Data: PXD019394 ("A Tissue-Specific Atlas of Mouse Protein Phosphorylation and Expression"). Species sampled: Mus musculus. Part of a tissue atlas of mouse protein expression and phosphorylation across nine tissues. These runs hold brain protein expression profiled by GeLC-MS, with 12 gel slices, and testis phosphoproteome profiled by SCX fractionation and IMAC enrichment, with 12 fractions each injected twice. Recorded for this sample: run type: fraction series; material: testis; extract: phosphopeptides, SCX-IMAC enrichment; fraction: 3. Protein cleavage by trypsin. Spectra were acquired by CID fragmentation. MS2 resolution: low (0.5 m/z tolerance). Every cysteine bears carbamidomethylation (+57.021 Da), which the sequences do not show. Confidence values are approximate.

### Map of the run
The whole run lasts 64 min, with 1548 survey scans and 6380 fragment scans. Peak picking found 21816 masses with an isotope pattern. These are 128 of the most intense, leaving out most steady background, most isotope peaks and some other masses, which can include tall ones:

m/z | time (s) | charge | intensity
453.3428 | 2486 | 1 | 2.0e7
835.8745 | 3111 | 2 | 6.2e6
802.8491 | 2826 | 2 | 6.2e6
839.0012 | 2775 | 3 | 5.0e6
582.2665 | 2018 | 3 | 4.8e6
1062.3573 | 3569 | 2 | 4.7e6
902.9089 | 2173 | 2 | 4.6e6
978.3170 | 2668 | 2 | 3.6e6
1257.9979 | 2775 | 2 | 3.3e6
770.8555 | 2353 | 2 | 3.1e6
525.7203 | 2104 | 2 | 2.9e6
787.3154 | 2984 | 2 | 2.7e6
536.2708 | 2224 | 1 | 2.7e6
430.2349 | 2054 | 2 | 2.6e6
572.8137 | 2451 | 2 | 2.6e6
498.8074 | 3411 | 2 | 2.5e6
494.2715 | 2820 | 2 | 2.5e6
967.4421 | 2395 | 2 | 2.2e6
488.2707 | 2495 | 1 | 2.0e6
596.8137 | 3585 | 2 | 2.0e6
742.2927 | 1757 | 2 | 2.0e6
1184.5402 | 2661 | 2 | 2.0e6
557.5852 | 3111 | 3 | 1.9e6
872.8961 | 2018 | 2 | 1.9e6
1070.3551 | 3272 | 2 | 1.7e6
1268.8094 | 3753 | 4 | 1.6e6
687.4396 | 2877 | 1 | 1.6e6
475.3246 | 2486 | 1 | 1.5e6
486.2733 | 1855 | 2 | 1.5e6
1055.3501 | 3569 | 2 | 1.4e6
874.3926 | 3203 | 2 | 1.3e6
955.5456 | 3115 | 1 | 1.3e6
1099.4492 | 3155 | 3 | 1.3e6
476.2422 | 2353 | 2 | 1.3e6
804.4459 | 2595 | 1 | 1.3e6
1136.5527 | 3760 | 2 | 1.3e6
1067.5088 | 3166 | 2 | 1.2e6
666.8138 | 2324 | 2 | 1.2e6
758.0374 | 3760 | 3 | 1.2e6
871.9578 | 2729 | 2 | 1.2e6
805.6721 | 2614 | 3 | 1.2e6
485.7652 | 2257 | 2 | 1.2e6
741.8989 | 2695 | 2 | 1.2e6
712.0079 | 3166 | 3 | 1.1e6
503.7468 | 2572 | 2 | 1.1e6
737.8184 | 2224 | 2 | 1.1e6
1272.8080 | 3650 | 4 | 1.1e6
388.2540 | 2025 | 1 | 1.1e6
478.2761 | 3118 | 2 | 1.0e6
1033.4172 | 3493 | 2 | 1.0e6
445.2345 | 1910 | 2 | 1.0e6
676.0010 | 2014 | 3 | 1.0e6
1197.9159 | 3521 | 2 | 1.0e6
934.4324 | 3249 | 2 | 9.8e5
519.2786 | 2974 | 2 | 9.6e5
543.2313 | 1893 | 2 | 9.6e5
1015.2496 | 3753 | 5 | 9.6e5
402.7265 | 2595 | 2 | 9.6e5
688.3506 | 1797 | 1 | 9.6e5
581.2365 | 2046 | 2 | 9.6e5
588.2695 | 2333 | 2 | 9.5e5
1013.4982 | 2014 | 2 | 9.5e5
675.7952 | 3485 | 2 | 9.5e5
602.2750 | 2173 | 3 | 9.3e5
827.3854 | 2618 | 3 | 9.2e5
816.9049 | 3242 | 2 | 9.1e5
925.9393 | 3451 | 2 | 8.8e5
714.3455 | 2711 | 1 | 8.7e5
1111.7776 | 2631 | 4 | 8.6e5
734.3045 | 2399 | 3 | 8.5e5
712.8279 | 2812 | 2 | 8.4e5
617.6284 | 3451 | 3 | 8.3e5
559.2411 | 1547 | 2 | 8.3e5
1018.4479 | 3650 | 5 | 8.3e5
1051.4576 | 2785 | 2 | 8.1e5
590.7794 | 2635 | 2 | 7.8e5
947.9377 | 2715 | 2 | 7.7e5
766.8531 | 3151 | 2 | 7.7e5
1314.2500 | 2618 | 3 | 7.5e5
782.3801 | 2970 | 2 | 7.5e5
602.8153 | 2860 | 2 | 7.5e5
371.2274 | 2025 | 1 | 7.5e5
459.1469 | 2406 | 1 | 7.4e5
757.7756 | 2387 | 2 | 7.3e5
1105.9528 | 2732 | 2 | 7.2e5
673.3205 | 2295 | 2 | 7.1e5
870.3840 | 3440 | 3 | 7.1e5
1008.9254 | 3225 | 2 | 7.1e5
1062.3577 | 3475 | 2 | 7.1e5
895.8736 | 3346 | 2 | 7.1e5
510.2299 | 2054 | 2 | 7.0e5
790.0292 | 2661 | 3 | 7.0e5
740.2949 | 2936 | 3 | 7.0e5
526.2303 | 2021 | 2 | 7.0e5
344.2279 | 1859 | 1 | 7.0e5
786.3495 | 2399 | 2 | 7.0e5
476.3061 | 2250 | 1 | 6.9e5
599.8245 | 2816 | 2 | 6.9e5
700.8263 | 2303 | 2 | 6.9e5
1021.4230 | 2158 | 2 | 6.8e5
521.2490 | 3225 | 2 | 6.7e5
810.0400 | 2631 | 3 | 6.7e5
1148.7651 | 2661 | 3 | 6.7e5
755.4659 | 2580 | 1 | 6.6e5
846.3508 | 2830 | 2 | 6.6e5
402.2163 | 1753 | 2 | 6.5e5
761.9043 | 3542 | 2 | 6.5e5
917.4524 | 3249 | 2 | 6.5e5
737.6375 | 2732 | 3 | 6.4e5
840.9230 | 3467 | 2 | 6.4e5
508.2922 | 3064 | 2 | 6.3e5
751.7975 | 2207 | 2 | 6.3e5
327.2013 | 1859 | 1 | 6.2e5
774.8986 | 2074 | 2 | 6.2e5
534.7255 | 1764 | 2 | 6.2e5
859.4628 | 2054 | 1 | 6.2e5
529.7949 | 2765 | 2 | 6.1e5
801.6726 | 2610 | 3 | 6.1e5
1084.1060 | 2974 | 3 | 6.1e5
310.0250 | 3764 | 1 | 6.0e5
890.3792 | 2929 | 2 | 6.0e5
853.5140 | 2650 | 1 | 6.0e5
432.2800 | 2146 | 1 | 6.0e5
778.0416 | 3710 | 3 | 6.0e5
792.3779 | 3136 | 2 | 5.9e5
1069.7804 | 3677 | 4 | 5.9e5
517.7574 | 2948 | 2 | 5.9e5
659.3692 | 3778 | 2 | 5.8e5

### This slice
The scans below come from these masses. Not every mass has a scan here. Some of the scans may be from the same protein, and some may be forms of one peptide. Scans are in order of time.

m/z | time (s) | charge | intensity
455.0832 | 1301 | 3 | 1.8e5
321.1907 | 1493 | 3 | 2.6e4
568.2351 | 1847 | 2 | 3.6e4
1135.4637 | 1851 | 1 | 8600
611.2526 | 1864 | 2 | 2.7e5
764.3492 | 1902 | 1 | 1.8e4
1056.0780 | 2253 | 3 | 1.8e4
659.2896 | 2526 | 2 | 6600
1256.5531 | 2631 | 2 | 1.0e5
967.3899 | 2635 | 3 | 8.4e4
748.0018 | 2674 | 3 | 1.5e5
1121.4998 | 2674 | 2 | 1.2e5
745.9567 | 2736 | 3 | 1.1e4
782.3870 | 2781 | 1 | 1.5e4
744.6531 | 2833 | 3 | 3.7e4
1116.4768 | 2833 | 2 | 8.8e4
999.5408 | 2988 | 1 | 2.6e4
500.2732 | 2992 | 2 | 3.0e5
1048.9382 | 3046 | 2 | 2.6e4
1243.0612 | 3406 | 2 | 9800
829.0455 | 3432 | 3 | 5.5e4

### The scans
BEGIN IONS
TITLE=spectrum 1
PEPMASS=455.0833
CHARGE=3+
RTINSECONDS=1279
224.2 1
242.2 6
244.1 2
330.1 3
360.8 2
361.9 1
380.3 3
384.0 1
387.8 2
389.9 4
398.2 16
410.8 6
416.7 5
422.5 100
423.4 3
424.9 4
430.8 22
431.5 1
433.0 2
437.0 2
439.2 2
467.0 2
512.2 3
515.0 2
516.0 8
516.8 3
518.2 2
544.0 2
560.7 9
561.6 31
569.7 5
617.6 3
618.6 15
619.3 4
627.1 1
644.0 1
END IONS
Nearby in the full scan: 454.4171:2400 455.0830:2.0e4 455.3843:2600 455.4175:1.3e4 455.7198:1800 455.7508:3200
ID: no reliable match

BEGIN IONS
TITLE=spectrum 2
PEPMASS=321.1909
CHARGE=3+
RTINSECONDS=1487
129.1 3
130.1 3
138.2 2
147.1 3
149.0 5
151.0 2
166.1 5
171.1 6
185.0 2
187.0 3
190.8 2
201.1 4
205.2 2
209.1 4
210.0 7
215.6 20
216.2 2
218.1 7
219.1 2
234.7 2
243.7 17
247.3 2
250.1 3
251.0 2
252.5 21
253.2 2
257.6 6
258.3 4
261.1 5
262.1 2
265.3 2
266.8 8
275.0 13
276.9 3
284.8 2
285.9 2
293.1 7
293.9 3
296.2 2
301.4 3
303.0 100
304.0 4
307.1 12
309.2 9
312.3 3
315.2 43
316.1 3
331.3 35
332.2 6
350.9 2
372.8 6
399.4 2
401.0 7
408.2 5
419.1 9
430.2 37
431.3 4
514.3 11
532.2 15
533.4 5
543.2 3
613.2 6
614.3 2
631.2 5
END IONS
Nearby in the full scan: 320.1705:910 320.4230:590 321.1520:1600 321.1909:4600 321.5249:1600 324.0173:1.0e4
ID: HHGSIVIAK
Conf.: firm, 99%
From: Dynein axonemal assembly factor 9 (Dnaaf9, Q7TT23)
Explained peaks: y(1) (147.1), y(4)++ (215.6), y(2) (218.1), b(5)++ (266.8), b(2) (275.0), prec-H2O+++ (315.2), y(3) (331.3), b(4) (419.1), y(4) (430.2), y(4) M+1 (431.3), b(5)-H2O (514.3), b(5) (532.2), b(5) M+1 (533.4), b(6) (631.2)

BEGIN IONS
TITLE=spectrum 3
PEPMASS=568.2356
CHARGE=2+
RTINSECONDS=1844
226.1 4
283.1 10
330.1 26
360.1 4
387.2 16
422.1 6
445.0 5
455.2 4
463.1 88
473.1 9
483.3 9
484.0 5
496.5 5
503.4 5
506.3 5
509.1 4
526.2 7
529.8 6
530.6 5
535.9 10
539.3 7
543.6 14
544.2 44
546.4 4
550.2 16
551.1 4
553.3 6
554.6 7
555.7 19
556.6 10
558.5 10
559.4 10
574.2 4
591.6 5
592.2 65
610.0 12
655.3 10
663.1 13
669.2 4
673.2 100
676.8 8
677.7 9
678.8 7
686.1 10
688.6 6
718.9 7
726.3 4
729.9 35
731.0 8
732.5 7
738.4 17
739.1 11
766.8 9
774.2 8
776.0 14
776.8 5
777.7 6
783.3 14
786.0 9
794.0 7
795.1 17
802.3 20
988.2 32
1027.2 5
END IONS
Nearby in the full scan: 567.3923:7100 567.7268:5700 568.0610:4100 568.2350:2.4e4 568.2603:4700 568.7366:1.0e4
ID: ETELAEEGEE
Conf.: firm, 99%
From: Band 4.1-like protein 2 (Epb41l2, O70318)
Explained peaks: b(3) (360.1), b(4)-H2O (455.2), y(4) (463.1), b(4) (473.1), b(5)-H2O (526.2), b(5) (544.2), prec-H2O++ (559.4), y(5)-H2O (574.2), y(5) (592.2), b(6)-H2O (655.3), y(6) (663.1), b(6) (673.2), y(7) (776.0), b(7) (802.3), b(9) (988.2)

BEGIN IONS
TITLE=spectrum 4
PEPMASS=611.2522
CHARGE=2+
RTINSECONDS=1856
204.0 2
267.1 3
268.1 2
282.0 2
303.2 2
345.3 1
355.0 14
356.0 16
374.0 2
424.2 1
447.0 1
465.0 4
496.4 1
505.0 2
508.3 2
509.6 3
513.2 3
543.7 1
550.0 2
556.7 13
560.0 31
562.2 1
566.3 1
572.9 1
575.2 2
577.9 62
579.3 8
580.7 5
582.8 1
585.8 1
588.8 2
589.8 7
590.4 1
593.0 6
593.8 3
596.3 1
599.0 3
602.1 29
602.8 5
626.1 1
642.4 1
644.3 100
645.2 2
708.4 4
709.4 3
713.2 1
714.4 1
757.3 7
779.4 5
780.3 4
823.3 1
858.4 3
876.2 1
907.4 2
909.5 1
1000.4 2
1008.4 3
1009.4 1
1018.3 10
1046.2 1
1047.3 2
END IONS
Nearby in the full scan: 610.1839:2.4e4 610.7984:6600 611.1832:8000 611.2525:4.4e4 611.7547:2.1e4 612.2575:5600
ID: (carb)-CCTLPEDQR
Conf.: good, 90%
From: Albumin (Alb, P07724)
Explained peaks: b(1) (204.0), y(2) (303.2), b(3) (465.0), y(8)++ (509.6), b(4)-H2O (560.0), b(4) (577.9), prec-H2O++ (602.1), y(5) (644.3), y(5) M+1 (645.2), y(6) (757.3), y(7) (858.4), y(8) (1018.3)

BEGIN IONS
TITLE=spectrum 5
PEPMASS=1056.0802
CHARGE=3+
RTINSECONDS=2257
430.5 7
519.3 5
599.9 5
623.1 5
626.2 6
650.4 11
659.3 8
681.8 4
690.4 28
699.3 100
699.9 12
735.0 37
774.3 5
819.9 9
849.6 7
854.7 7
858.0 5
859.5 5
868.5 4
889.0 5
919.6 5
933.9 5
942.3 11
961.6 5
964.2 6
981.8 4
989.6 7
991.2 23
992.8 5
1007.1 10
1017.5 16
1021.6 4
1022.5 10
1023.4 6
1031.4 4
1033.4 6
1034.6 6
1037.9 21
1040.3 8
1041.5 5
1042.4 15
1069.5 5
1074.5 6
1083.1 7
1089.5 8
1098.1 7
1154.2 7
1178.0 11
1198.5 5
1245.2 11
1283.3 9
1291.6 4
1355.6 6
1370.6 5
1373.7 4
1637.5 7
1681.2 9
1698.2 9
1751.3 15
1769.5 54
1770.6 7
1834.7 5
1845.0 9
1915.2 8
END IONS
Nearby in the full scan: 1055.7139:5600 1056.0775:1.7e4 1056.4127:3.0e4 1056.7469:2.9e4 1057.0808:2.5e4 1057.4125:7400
ID: SDCDSEEMEAESGTGLAPGSS(ph)PSQCSVSPK
Conf.: tentative, 50%
Also possible: SDCDSEEMEAESGTGLAPGSSPSQCSVS(ph)PK (speculative, 15%); SDCDSEEMEAESGTGLAPGS(ph)SPSQCSVSPK (speculative, 15%); SDCDSEEMEAESGTGLAPGSSPSQCS(ph)VSPK (speculative, 5%)
Too few site-determining ions to place the modification firmly.
From: Aprataxin (Aptx, Q7TQC5)
Explained peaks under the best match: y(13)-H3PO4++ (650.4), y(6)-H2O (659.3), y(13)++ (699.3), y(14)++ (735.0), y(16)++ (819.9), y(19)++ (942.3), y(20)++ (1007.1), y(21)-H2O++ (1033.4), b(21)-H3PO4++ (1040.3), y(21)++ (1042.4), b(9) (1083.1), b(21)++ (1089.5), b(10) (1154.2), b(24)++ (1245.2), b(11) (1283.3), y(14)-H3PO4 (1370.6), b(17) (1769.5), b(17) M+1 (1770.6)

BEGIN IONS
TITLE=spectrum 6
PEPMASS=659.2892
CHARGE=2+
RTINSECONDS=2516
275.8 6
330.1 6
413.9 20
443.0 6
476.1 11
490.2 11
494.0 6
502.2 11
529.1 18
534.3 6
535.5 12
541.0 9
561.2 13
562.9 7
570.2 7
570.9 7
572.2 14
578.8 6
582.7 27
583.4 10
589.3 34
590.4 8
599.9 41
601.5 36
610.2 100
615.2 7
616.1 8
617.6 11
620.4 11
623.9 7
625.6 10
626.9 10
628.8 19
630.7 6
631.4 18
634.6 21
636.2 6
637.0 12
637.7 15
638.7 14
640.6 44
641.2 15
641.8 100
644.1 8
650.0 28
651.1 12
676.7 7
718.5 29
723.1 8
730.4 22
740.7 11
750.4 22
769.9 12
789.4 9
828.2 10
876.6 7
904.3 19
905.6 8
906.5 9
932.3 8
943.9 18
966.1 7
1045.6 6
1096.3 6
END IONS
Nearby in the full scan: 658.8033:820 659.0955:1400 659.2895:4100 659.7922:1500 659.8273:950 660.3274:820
ID: S(ph)FVDAEVDVTR
Conf.: firm, 99%
From: Parafibromin (Cdc73, Q8JZM7)
Explained peaks: b(3) (413.9), y(4) (490.2), b(5)-H3PO4 or y(9)++ (502.2), b(4) (529.1), y(5)-NH3 or a(5) (572.2), y(5) (589.3), y(5) M+1 (590.4), b(5) (599.9), prec-H3PO4++ (610.2), prec-H2O++ (650.0), y(6) (718.5), b(7)-H3PO4 (730.4), y(7) (789.4), b(7) (828.2), y(8) (904.3), b(10)-H3PO4 (1045.6)

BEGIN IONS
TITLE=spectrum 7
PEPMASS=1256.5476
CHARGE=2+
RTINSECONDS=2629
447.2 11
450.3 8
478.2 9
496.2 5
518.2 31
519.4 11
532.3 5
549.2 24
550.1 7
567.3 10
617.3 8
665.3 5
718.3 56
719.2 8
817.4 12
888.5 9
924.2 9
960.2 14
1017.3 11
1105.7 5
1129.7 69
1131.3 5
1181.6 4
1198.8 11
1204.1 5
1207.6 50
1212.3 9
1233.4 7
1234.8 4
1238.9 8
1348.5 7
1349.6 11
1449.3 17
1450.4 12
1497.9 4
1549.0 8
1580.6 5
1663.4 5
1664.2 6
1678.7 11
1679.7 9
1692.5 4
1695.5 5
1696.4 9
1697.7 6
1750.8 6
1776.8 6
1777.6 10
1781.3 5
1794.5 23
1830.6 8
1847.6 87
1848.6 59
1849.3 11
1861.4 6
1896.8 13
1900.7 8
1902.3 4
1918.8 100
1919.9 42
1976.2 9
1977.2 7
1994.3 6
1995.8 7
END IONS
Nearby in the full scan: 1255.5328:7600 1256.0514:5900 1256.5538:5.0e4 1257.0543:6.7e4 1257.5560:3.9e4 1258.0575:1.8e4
ID: SS(ph)PEIAPSDVTDESEAVTVAGNEK
Conf.: tentative, 60%
Also possible: S(ph)SPEIAPSDVTDESEAVTVAGNEK (tentative, 40%)
Too few site-determining ions to place the modification firmly.
From: Epidermal growth factor receptor substrate 15 (Eps15, P42567)
Explained peaks under the best match: y(4) (447.2), b(5)-H3PO4 (496.2), y(5) (518.2), y(5) M+1 (519.4), b(6)-H3PO4 (567.3), y(6) (617.3), b(6) (665.3), y(7) (718.3), y(7) M+1 (719.2), y(8) (817.4), y(9) (888.5), y(19)++ (960.2), y(10) (1017.3), y(22)++ (1129.7), b(12)-H3PO4 (1181.6), y(23)-H2O++ (1204.1), prec-H3PO4++ (1207.6), y(12) (1233.4), y(13) (1348.5), b(16) (1695.5), y(17) (1750.8), b(17)-H2O (1776.8), b(17) (1794.5), y(18) (1847.6), y(18) M+1 (1848.6), b(19)-H3PO4 (1896.8), y(19)-H2O (1900.7), y(19) (1918.8), y(19) M+1 (1919.9)

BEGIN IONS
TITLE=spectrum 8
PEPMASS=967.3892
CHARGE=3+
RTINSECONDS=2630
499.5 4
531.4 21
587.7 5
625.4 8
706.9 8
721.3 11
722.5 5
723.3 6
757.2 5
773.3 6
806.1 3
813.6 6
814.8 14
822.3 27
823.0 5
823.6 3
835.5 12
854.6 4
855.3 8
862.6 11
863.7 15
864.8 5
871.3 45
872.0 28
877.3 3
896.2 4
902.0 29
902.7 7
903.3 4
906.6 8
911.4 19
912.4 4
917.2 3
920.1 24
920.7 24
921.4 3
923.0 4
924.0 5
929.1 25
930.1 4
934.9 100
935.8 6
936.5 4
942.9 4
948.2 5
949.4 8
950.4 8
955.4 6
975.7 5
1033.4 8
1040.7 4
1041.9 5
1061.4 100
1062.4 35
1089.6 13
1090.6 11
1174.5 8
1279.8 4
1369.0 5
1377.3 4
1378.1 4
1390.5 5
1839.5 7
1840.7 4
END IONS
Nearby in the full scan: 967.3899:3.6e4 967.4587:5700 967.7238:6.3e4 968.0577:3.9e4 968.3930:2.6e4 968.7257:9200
ID: GGNNRGS(ph)PGALS(ph)S(ph)DSELPENPYSQVK
Conf.: tentative, 60%
Also possible: GGNNRGS(ph)PGALSS(ph)DS(ph)ELPENPYSQVK (speculative, 10%); GGNNRGSPGALS(ph)S(ph)DS(ph)ELPENPYSQVK (speculative, 10%); GGNNRGS(ph)PGALS(ph)SDS(ph)ELPENPYSQVK (speculative, 10%)
Too few site-determining ions to place the modification firmly.
From: Cingulin (Cgn, P59242)
Explained peaks under the best match: b(11)++ or y(9)++ (531.4), y(10)++ (587.7), b(7)-H3PO4 (625.4), b(14)-H3PO4++ (706.9), y(6) (721.3), y(6) M+1 (722.5), b(7) (723.3), b(16)-H3PO4++ (814.8), y(7) (835.5), b(16)++ (863.7), b(17)-H3PO4++ or y(15)-H3PO4++ (871.3), b(9) (877.3), b(17)-H2O++ or y(15)-H2O++ (911.4), b(17)++ or y(15)++ (920.7), prec-H3PO4+++ (934.9), b(10) (948.2), b(19)++ or a(11) (1033.4), b(20)-H3PO4++ (1041.9), y(9) or b(11) (1061.4), y(19)++ (1089.6), y(10) (1174.5), y(12) (1390.5)

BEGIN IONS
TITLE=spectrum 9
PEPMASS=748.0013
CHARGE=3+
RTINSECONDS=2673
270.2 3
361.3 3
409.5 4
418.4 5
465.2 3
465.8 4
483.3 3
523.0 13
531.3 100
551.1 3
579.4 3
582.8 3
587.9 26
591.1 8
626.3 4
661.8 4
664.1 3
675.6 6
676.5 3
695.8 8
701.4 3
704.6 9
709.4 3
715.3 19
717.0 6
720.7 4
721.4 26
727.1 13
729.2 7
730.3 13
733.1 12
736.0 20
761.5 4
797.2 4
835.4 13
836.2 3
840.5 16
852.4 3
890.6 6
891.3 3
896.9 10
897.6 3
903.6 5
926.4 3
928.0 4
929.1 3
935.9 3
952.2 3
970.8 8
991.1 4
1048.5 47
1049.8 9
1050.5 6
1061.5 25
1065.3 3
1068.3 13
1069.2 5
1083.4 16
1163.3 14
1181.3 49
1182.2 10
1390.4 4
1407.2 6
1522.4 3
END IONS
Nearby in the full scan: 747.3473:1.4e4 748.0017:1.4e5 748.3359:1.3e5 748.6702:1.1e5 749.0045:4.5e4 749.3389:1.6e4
ID: GS(ph)PGALSSDSELPENPYSQVK
Conf.: fair, 70%
Also possible: GSPGALS(ph)SDSELPENPYSQVK (speculative, 15%)
Too few site-determining ions to place the modification firmly.
From: Cingulin (Cgn, P59242)
Explained peaks under the best match: y(6)++ (361.3), b(6)-H3PO4 (465.2), y(9)++ (531.3), y(10)++ (587.9), b(12)++ or b(13)-H3PO4++ (591.1), b(14)++ (704.6), prec-H3PO4+++ (715.3), y(6) (721.4), y(7) (835.4), y(15)++ (840.5), b(9) (852.4), b(17)++ (891.3), y(16)++ (896.9), b(20)++ (1048.5), y(9) (1061.5), b(11) (1068.3), b(11) M+1 (1069.2), b(12)-H3PO4 (1083.4), b(12) (1181.3), b(12) M+1 (1182.2)

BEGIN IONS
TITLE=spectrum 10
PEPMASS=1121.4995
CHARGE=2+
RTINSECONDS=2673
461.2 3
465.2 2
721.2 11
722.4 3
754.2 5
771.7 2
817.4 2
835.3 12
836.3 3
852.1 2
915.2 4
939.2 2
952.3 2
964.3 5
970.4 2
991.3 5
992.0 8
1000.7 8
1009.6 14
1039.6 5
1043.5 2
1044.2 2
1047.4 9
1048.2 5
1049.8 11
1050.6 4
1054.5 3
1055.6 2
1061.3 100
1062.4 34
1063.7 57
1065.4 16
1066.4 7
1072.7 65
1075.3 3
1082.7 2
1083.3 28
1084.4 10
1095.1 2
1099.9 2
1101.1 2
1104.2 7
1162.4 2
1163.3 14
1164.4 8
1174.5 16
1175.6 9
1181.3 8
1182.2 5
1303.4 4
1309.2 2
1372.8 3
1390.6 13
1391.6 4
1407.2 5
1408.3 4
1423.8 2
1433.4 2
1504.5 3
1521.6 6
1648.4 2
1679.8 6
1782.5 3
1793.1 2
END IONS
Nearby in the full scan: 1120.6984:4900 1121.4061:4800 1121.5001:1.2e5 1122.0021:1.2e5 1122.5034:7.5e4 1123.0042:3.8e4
ID: GS(ph)PGALSSDSELPENPYSQVK
Conf.: good, 95%
From: Cingulin (Cgn, P59242)
Explained peaks: y(4) (461.2), b(6)-H3PO4 (465.2), y(6) (721.2), y(6) M+1 (722.4), b(9)-H3PO4 (754.2), y(7)-H2O (817.4), y(7) (835.3), y(7) M+1 (836.3), b(9) (852.1), b(10) (939.2), y(8) (964.3), b(11)-H3PO4 (970.4), y(19)++ (1009.6), y(9)-H2O (1043.5), y(9) (1061.3), y(9) M+1 (1062.4), prec-H3PO4++ (1072.7), b(12)-H3PO4 (1083.3), b(12)-H3PO4 M+1 (1084.4), b(12)-H2O (1163.3), b(12)-H2O M+1 (1164.4), y(10) (1174.5), y(10) M+1 (1175.6), b(12) (1181.3), b(12) M+1 (1182.2), y(12) (1390.6), y(12) M+1 (1391.6), b(15)-H3PO4 (1423.8), b(15)-NH3 (1504.5), b(15) (1521.6), y(15) (1679.8)

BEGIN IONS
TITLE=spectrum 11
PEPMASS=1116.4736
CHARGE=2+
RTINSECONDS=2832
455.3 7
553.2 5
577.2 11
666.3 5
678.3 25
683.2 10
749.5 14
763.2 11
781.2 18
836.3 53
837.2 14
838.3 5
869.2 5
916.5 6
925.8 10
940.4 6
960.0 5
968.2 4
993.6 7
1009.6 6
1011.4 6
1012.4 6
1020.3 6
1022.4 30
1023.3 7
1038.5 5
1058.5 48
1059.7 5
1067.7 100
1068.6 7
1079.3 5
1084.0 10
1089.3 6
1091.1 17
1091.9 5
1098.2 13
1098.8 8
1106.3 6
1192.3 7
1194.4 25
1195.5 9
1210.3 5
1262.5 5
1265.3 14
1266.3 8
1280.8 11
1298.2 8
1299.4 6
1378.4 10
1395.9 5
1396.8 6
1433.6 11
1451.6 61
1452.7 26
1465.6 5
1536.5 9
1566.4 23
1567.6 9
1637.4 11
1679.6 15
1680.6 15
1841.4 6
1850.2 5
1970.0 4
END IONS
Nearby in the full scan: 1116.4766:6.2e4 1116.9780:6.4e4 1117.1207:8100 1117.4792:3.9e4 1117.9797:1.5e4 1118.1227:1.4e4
ID: SQS(ph)GILDGEAATWSATGEESR
Conf.: good, 95%
From: Tuberin (Tsc2, Q61037)
Explained peaks: b(5)-H3PO4 (455.3), b(5) (553.2), y(5) (577.2), b(6) (666.3), y(6) (678.3), b(7)-H3PO4 (683.2), y(7) (749.5), b(7)-H2O (763.2), b(7) (781.2), y(8) (836.3), y(8) M+1 (837.2), b(9)-H3PO4 (869.2), y(18)-H2O++ (916.5), y(18)++ (925.8), b(10)-H3PO4 (940.4), y(19)-H3PO4++ (960.0), b(11)-H3PO4 (1011.4), b(10)-H2O (1020.3), y(9) (1022.4), y(9) M+1 (1023.3), b(10) (1038.5), prec-H3PO4++ (1067.7), y(10)-NH3 (1106.3), b(12)-H2O (1192.3), y(11) (1194.4), y(11) M+1 (1195.5), b(12) (1210.3), y(12) (1265.3), y(12) M+1 (1266.3), b(13)-H2O (1378.4), y(14)-H2O (1433.6), y(14) (1451.6), y(14) M+1 (1452.7), b(14)-H2O (1465.6), b(15)-H2O (1536.5), y(15) (1566.4), y(15) M+1 (1567.6), y(16) (1679.6), y(16) M+1 (1680.6)

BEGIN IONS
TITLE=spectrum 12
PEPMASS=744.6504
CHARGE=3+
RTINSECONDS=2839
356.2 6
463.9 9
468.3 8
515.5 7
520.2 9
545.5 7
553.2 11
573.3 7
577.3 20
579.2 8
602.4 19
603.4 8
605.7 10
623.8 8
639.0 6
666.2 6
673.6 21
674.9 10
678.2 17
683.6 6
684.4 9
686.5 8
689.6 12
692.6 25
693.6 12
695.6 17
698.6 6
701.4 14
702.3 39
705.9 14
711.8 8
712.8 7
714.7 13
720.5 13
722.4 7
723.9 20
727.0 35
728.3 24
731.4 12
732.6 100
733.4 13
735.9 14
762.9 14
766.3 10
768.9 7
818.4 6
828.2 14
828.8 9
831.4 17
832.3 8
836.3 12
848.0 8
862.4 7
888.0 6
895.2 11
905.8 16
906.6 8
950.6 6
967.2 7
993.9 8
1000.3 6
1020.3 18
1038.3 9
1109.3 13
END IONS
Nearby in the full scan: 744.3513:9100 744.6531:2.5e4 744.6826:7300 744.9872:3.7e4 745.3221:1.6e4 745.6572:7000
ID: S(ph)QSGILDGEAATWSATGEESR
Conf.: tentative, 40%
Also possible: SQS(ph)GILDGEAATWSATGEESR (tentative, 40%); SQSGILDGEAAT(ph)WSATGEESR (speculative, 15%)
Too few site-determining ions to place the modification firmly.
From: Tuberin (Tsc2, Q61037)
Explained peaks under the best match: y(4) (520.2), b(5) (553.2), y(5) (577.3), b(12)++ (605.7), b(6) (666.2), y(6) (678.2), b(15)-H2O++ (768.9), y(8)-H2O (818.4), b(16)++ (828.2), y(8) (836.3), b(17)-H2O++ (848.0), y(17)-H2O++ (888.0), b(9) (967.2), b(20)-H2O++ or b(10)-H2O (1020.3), b(10) (1038.3), b(11) (1109.3)

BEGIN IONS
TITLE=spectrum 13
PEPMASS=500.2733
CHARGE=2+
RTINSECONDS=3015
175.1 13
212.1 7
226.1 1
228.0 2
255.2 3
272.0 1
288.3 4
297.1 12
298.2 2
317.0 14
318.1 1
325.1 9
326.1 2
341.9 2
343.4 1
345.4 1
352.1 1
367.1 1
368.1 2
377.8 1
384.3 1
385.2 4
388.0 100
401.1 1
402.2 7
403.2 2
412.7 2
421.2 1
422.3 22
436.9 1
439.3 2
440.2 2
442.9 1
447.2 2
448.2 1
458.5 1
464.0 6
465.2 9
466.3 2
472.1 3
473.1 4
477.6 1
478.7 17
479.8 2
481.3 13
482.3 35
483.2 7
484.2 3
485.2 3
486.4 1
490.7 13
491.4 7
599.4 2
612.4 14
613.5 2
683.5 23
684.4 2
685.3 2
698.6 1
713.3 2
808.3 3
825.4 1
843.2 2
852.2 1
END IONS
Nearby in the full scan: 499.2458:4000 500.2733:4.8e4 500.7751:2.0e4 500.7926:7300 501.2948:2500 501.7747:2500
ID: (carb)-LCAIPNLR
Conf.: good, 90%
From: Albumin (Alb, P07724)
Explained peaks: y(1) (175.1), y(2) (288.3), b(2) (317.0), y(3)-NH3 (385.2), b(3) (388.0), y(3) (402.2), y(3) M+1 (403.2), y(7)++ (422.3), y(4)-H2O (481.3), y(4)-NH3 (482.3), prec-H2O++ (491.4), y(5) (612.4), y(5) M+1 (613.5), y(6) (683.5), y(6) M+1 (684.4), b(7)-NH3 (808.3)

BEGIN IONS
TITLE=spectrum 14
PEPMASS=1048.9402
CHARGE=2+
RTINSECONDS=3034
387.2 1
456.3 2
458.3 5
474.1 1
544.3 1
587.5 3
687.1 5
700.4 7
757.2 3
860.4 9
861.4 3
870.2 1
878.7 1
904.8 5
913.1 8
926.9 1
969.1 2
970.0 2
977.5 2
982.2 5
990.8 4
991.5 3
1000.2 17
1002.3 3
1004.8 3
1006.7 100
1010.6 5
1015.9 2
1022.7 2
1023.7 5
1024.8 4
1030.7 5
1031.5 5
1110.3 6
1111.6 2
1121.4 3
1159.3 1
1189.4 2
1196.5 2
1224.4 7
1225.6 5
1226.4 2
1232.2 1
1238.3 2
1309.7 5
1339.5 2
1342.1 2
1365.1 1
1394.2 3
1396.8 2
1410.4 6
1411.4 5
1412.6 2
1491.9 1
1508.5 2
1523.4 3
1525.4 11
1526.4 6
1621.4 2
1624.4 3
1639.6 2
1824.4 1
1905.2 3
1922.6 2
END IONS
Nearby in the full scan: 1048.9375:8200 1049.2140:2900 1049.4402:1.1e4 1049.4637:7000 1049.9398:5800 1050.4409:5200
ID: S(ph)SSMVDGENSYCLEAIVR
Conf.: tentative, 40%
Also possible: SSS(ph)MVDGENSYCLEAIVR (speculative, 35%); SS(ph)SMVDGENSYCLEAIVR (speculative, 25%)
Too few site-determining ions to place the modification firmly.
From: Unconventional myosin-Vb (Myo5b, P21271)
Explained peaks under the best match: y(3) (387.2), y(4) (458.3), b(5)-H3PO4 (474.1), b(6) (687.1), y(6) (700.4), y(7) (860.4), y(7) M+1 (861.4), y(16)-H2O++ (913.1), prec-H3PO4++ (1000.2), y(9) (1110.3), y(10) (1224.4), y(12) (1410.4), y(12) M+1 (1411.4), y(13) (1525.4), y(13) M+1 (1526.4), b(14)-H2O (1621.4), y(14) (1624.4), b(14) (1639.6), b(17) (1922.6)

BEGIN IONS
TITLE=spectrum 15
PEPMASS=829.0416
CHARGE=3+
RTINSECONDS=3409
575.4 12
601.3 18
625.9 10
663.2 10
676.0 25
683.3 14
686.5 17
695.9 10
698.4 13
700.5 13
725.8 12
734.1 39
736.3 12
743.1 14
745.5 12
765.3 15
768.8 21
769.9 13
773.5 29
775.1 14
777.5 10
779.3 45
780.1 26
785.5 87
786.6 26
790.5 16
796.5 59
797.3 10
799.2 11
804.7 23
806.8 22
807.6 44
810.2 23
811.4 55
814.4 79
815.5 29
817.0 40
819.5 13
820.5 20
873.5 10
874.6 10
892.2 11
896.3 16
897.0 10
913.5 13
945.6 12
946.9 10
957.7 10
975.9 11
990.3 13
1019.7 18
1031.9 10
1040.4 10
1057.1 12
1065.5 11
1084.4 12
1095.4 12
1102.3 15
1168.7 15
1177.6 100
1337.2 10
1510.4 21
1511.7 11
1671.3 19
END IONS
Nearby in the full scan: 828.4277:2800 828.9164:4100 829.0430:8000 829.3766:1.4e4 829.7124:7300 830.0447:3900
ID: (pyro)-QNS(ph)ATESADSIEIYVPEAQTRL
Conf.: tentative, 45%
Also possible: (pyro)-QNSAT(ph)ESADSIEIYVPEAQTRL (speculative, 20%); (pyro)-QNSATESADSIEIY(ph)VPEAQTRL (speculative, 10%); (pyro)-QNSATES(ph)ADSIEIYVPEAQTRL (speculative, 10%)
Too few site-determining ions to place the modification firmly.
From: Disks large-associated protein 4 (Dlgap4, B1AZP2)
Explained peaks under the best match: b(11)-H2O++ (575.4), b(7)-H3PO4 (683.3), prec-H3PO4+++ (796.5), y(7) (814.4), y(7) M+1 (815.5), y(14)++ (817.0), y(8) (913.5), b(21)-H2O++ (1168.7), b(21)++ (1177.6)

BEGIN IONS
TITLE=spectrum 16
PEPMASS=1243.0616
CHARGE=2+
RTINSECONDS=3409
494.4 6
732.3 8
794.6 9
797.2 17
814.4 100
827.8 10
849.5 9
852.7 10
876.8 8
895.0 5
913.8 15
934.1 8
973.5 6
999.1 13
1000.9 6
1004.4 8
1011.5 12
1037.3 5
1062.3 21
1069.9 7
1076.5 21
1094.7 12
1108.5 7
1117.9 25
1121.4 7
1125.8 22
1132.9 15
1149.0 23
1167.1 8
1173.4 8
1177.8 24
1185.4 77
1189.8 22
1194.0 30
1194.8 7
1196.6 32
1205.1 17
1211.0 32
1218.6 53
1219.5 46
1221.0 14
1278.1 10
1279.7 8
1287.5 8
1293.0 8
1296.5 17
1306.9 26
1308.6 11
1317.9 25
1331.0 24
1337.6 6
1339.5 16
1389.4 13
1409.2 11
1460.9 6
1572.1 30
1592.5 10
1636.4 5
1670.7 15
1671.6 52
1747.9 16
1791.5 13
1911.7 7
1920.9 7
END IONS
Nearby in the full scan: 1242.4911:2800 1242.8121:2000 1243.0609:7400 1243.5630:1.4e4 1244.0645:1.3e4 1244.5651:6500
ID: (pyro)-QNS(ph)ATESADSIEIYVPEAQTRL
Conf.: fair, 65%
Also possible: (pyro)-QNSATES(ph)ADSIEIYVPEAQTRL (speculative, 15%); (pyro)-QNSATESADS(ph)IEIYVPEAQTRL (speculative, 15%); (pyro)-QNSAT(ph)ESADSIEIYVPEAQTRL (speculative, 5%)
Too few site-determining ions to place the modification firmly.
From: Disks large-associated protein 4 (Dlgap4, B1AZP2)
Explained peaks under the best match: y(7) (814.4), y(18)++ (1011.5), b(10)-NH3 (1037.3), y(9) (1076.5), y(20)-H2O++ (1121.4), b(21)++ (1177.8), y(10) (1189.8), prec-H3PO4++ (1194.0), b(12) (1296.5), b(16)-H3PO4 (1670.7), b(15) (1671.6), y(17) (1920.9)

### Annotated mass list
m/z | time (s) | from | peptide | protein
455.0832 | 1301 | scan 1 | not assigned | -
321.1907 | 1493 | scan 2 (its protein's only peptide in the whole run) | HHGSIVIAK | Dnaaf9 (rests on one peptide)
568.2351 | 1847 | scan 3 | ETELAEEGEE | Epb41l2
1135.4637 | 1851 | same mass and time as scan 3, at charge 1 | ETELAEEGEE | Epb41l2
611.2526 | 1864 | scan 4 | (carb)-CCTLPEDQR | Alb
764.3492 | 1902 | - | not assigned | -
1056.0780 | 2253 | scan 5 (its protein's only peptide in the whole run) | SDCDSEEMEAESGTGLAPGSS(ph)PSQCSVSPK (site uncertain) | Aptx (rests on one peptide)
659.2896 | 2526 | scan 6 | S(ph)FVDAEVDVTR | Cdc73
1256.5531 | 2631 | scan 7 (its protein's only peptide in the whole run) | SS(ph)PEIAPSDVTDESEAVTVAGNEK (site uncertain) | Eps15 (rests on one peptide)
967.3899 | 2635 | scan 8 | GGNNRGS(ph)PGALS(ph)S(ph)DSELPENPYSQVK (site uncertain) | Cgn
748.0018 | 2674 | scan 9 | GS(ph)PGALSSDSELPENPYSQVK (site uncertain) | Cgn
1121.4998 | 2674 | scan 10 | GS(ph)PGALSSDSELPENPYSQVK | Cgn
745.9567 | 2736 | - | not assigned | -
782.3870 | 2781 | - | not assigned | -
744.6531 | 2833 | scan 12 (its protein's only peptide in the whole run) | S(ph)QSGILDGEAATWSATGEESR (site uncertain) | Tsc2 (rests on one peptide)
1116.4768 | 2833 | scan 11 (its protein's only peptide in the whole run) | SQS(ph)GILDGEAATWSATGEESR | Tsc2 (rests on one peptide)
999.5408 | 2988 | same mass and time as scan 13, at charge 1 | (carb)-LCAIPNLR | Alb
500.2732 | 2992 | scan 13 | (carb)-LCAIPNLR | Alb
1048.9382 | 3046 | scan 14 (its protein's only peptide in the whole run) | S(ph)SSMVDGENSYCLEAIVR (site uncertain) | Myo5b (rests on one peptide)
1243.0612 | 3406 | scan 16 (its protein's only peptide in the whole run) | (pyro)-QNS(ph)ATESADSIEIYVPEAQTRL (site uncertain) | Dlgap4 (rests on one peptide)
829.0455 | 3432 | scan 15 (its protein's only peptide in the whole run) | (pyro)-QNS(ph)ATESADSIEIYVPEAQTRL (site uncertain) | Dlgap4 (rests on one peptide)

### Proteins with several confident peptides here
- Scans 4 and 13: 2 peptides of Albumin (Alb, P07724). These scans cover residues 98-105 and 461-469 of its 608 residues.
- Scans 8, 9 and 10: 2 peptides of Cingulin (Cgn, P59242). These scans cover residues 78-103 of its 1191 residues.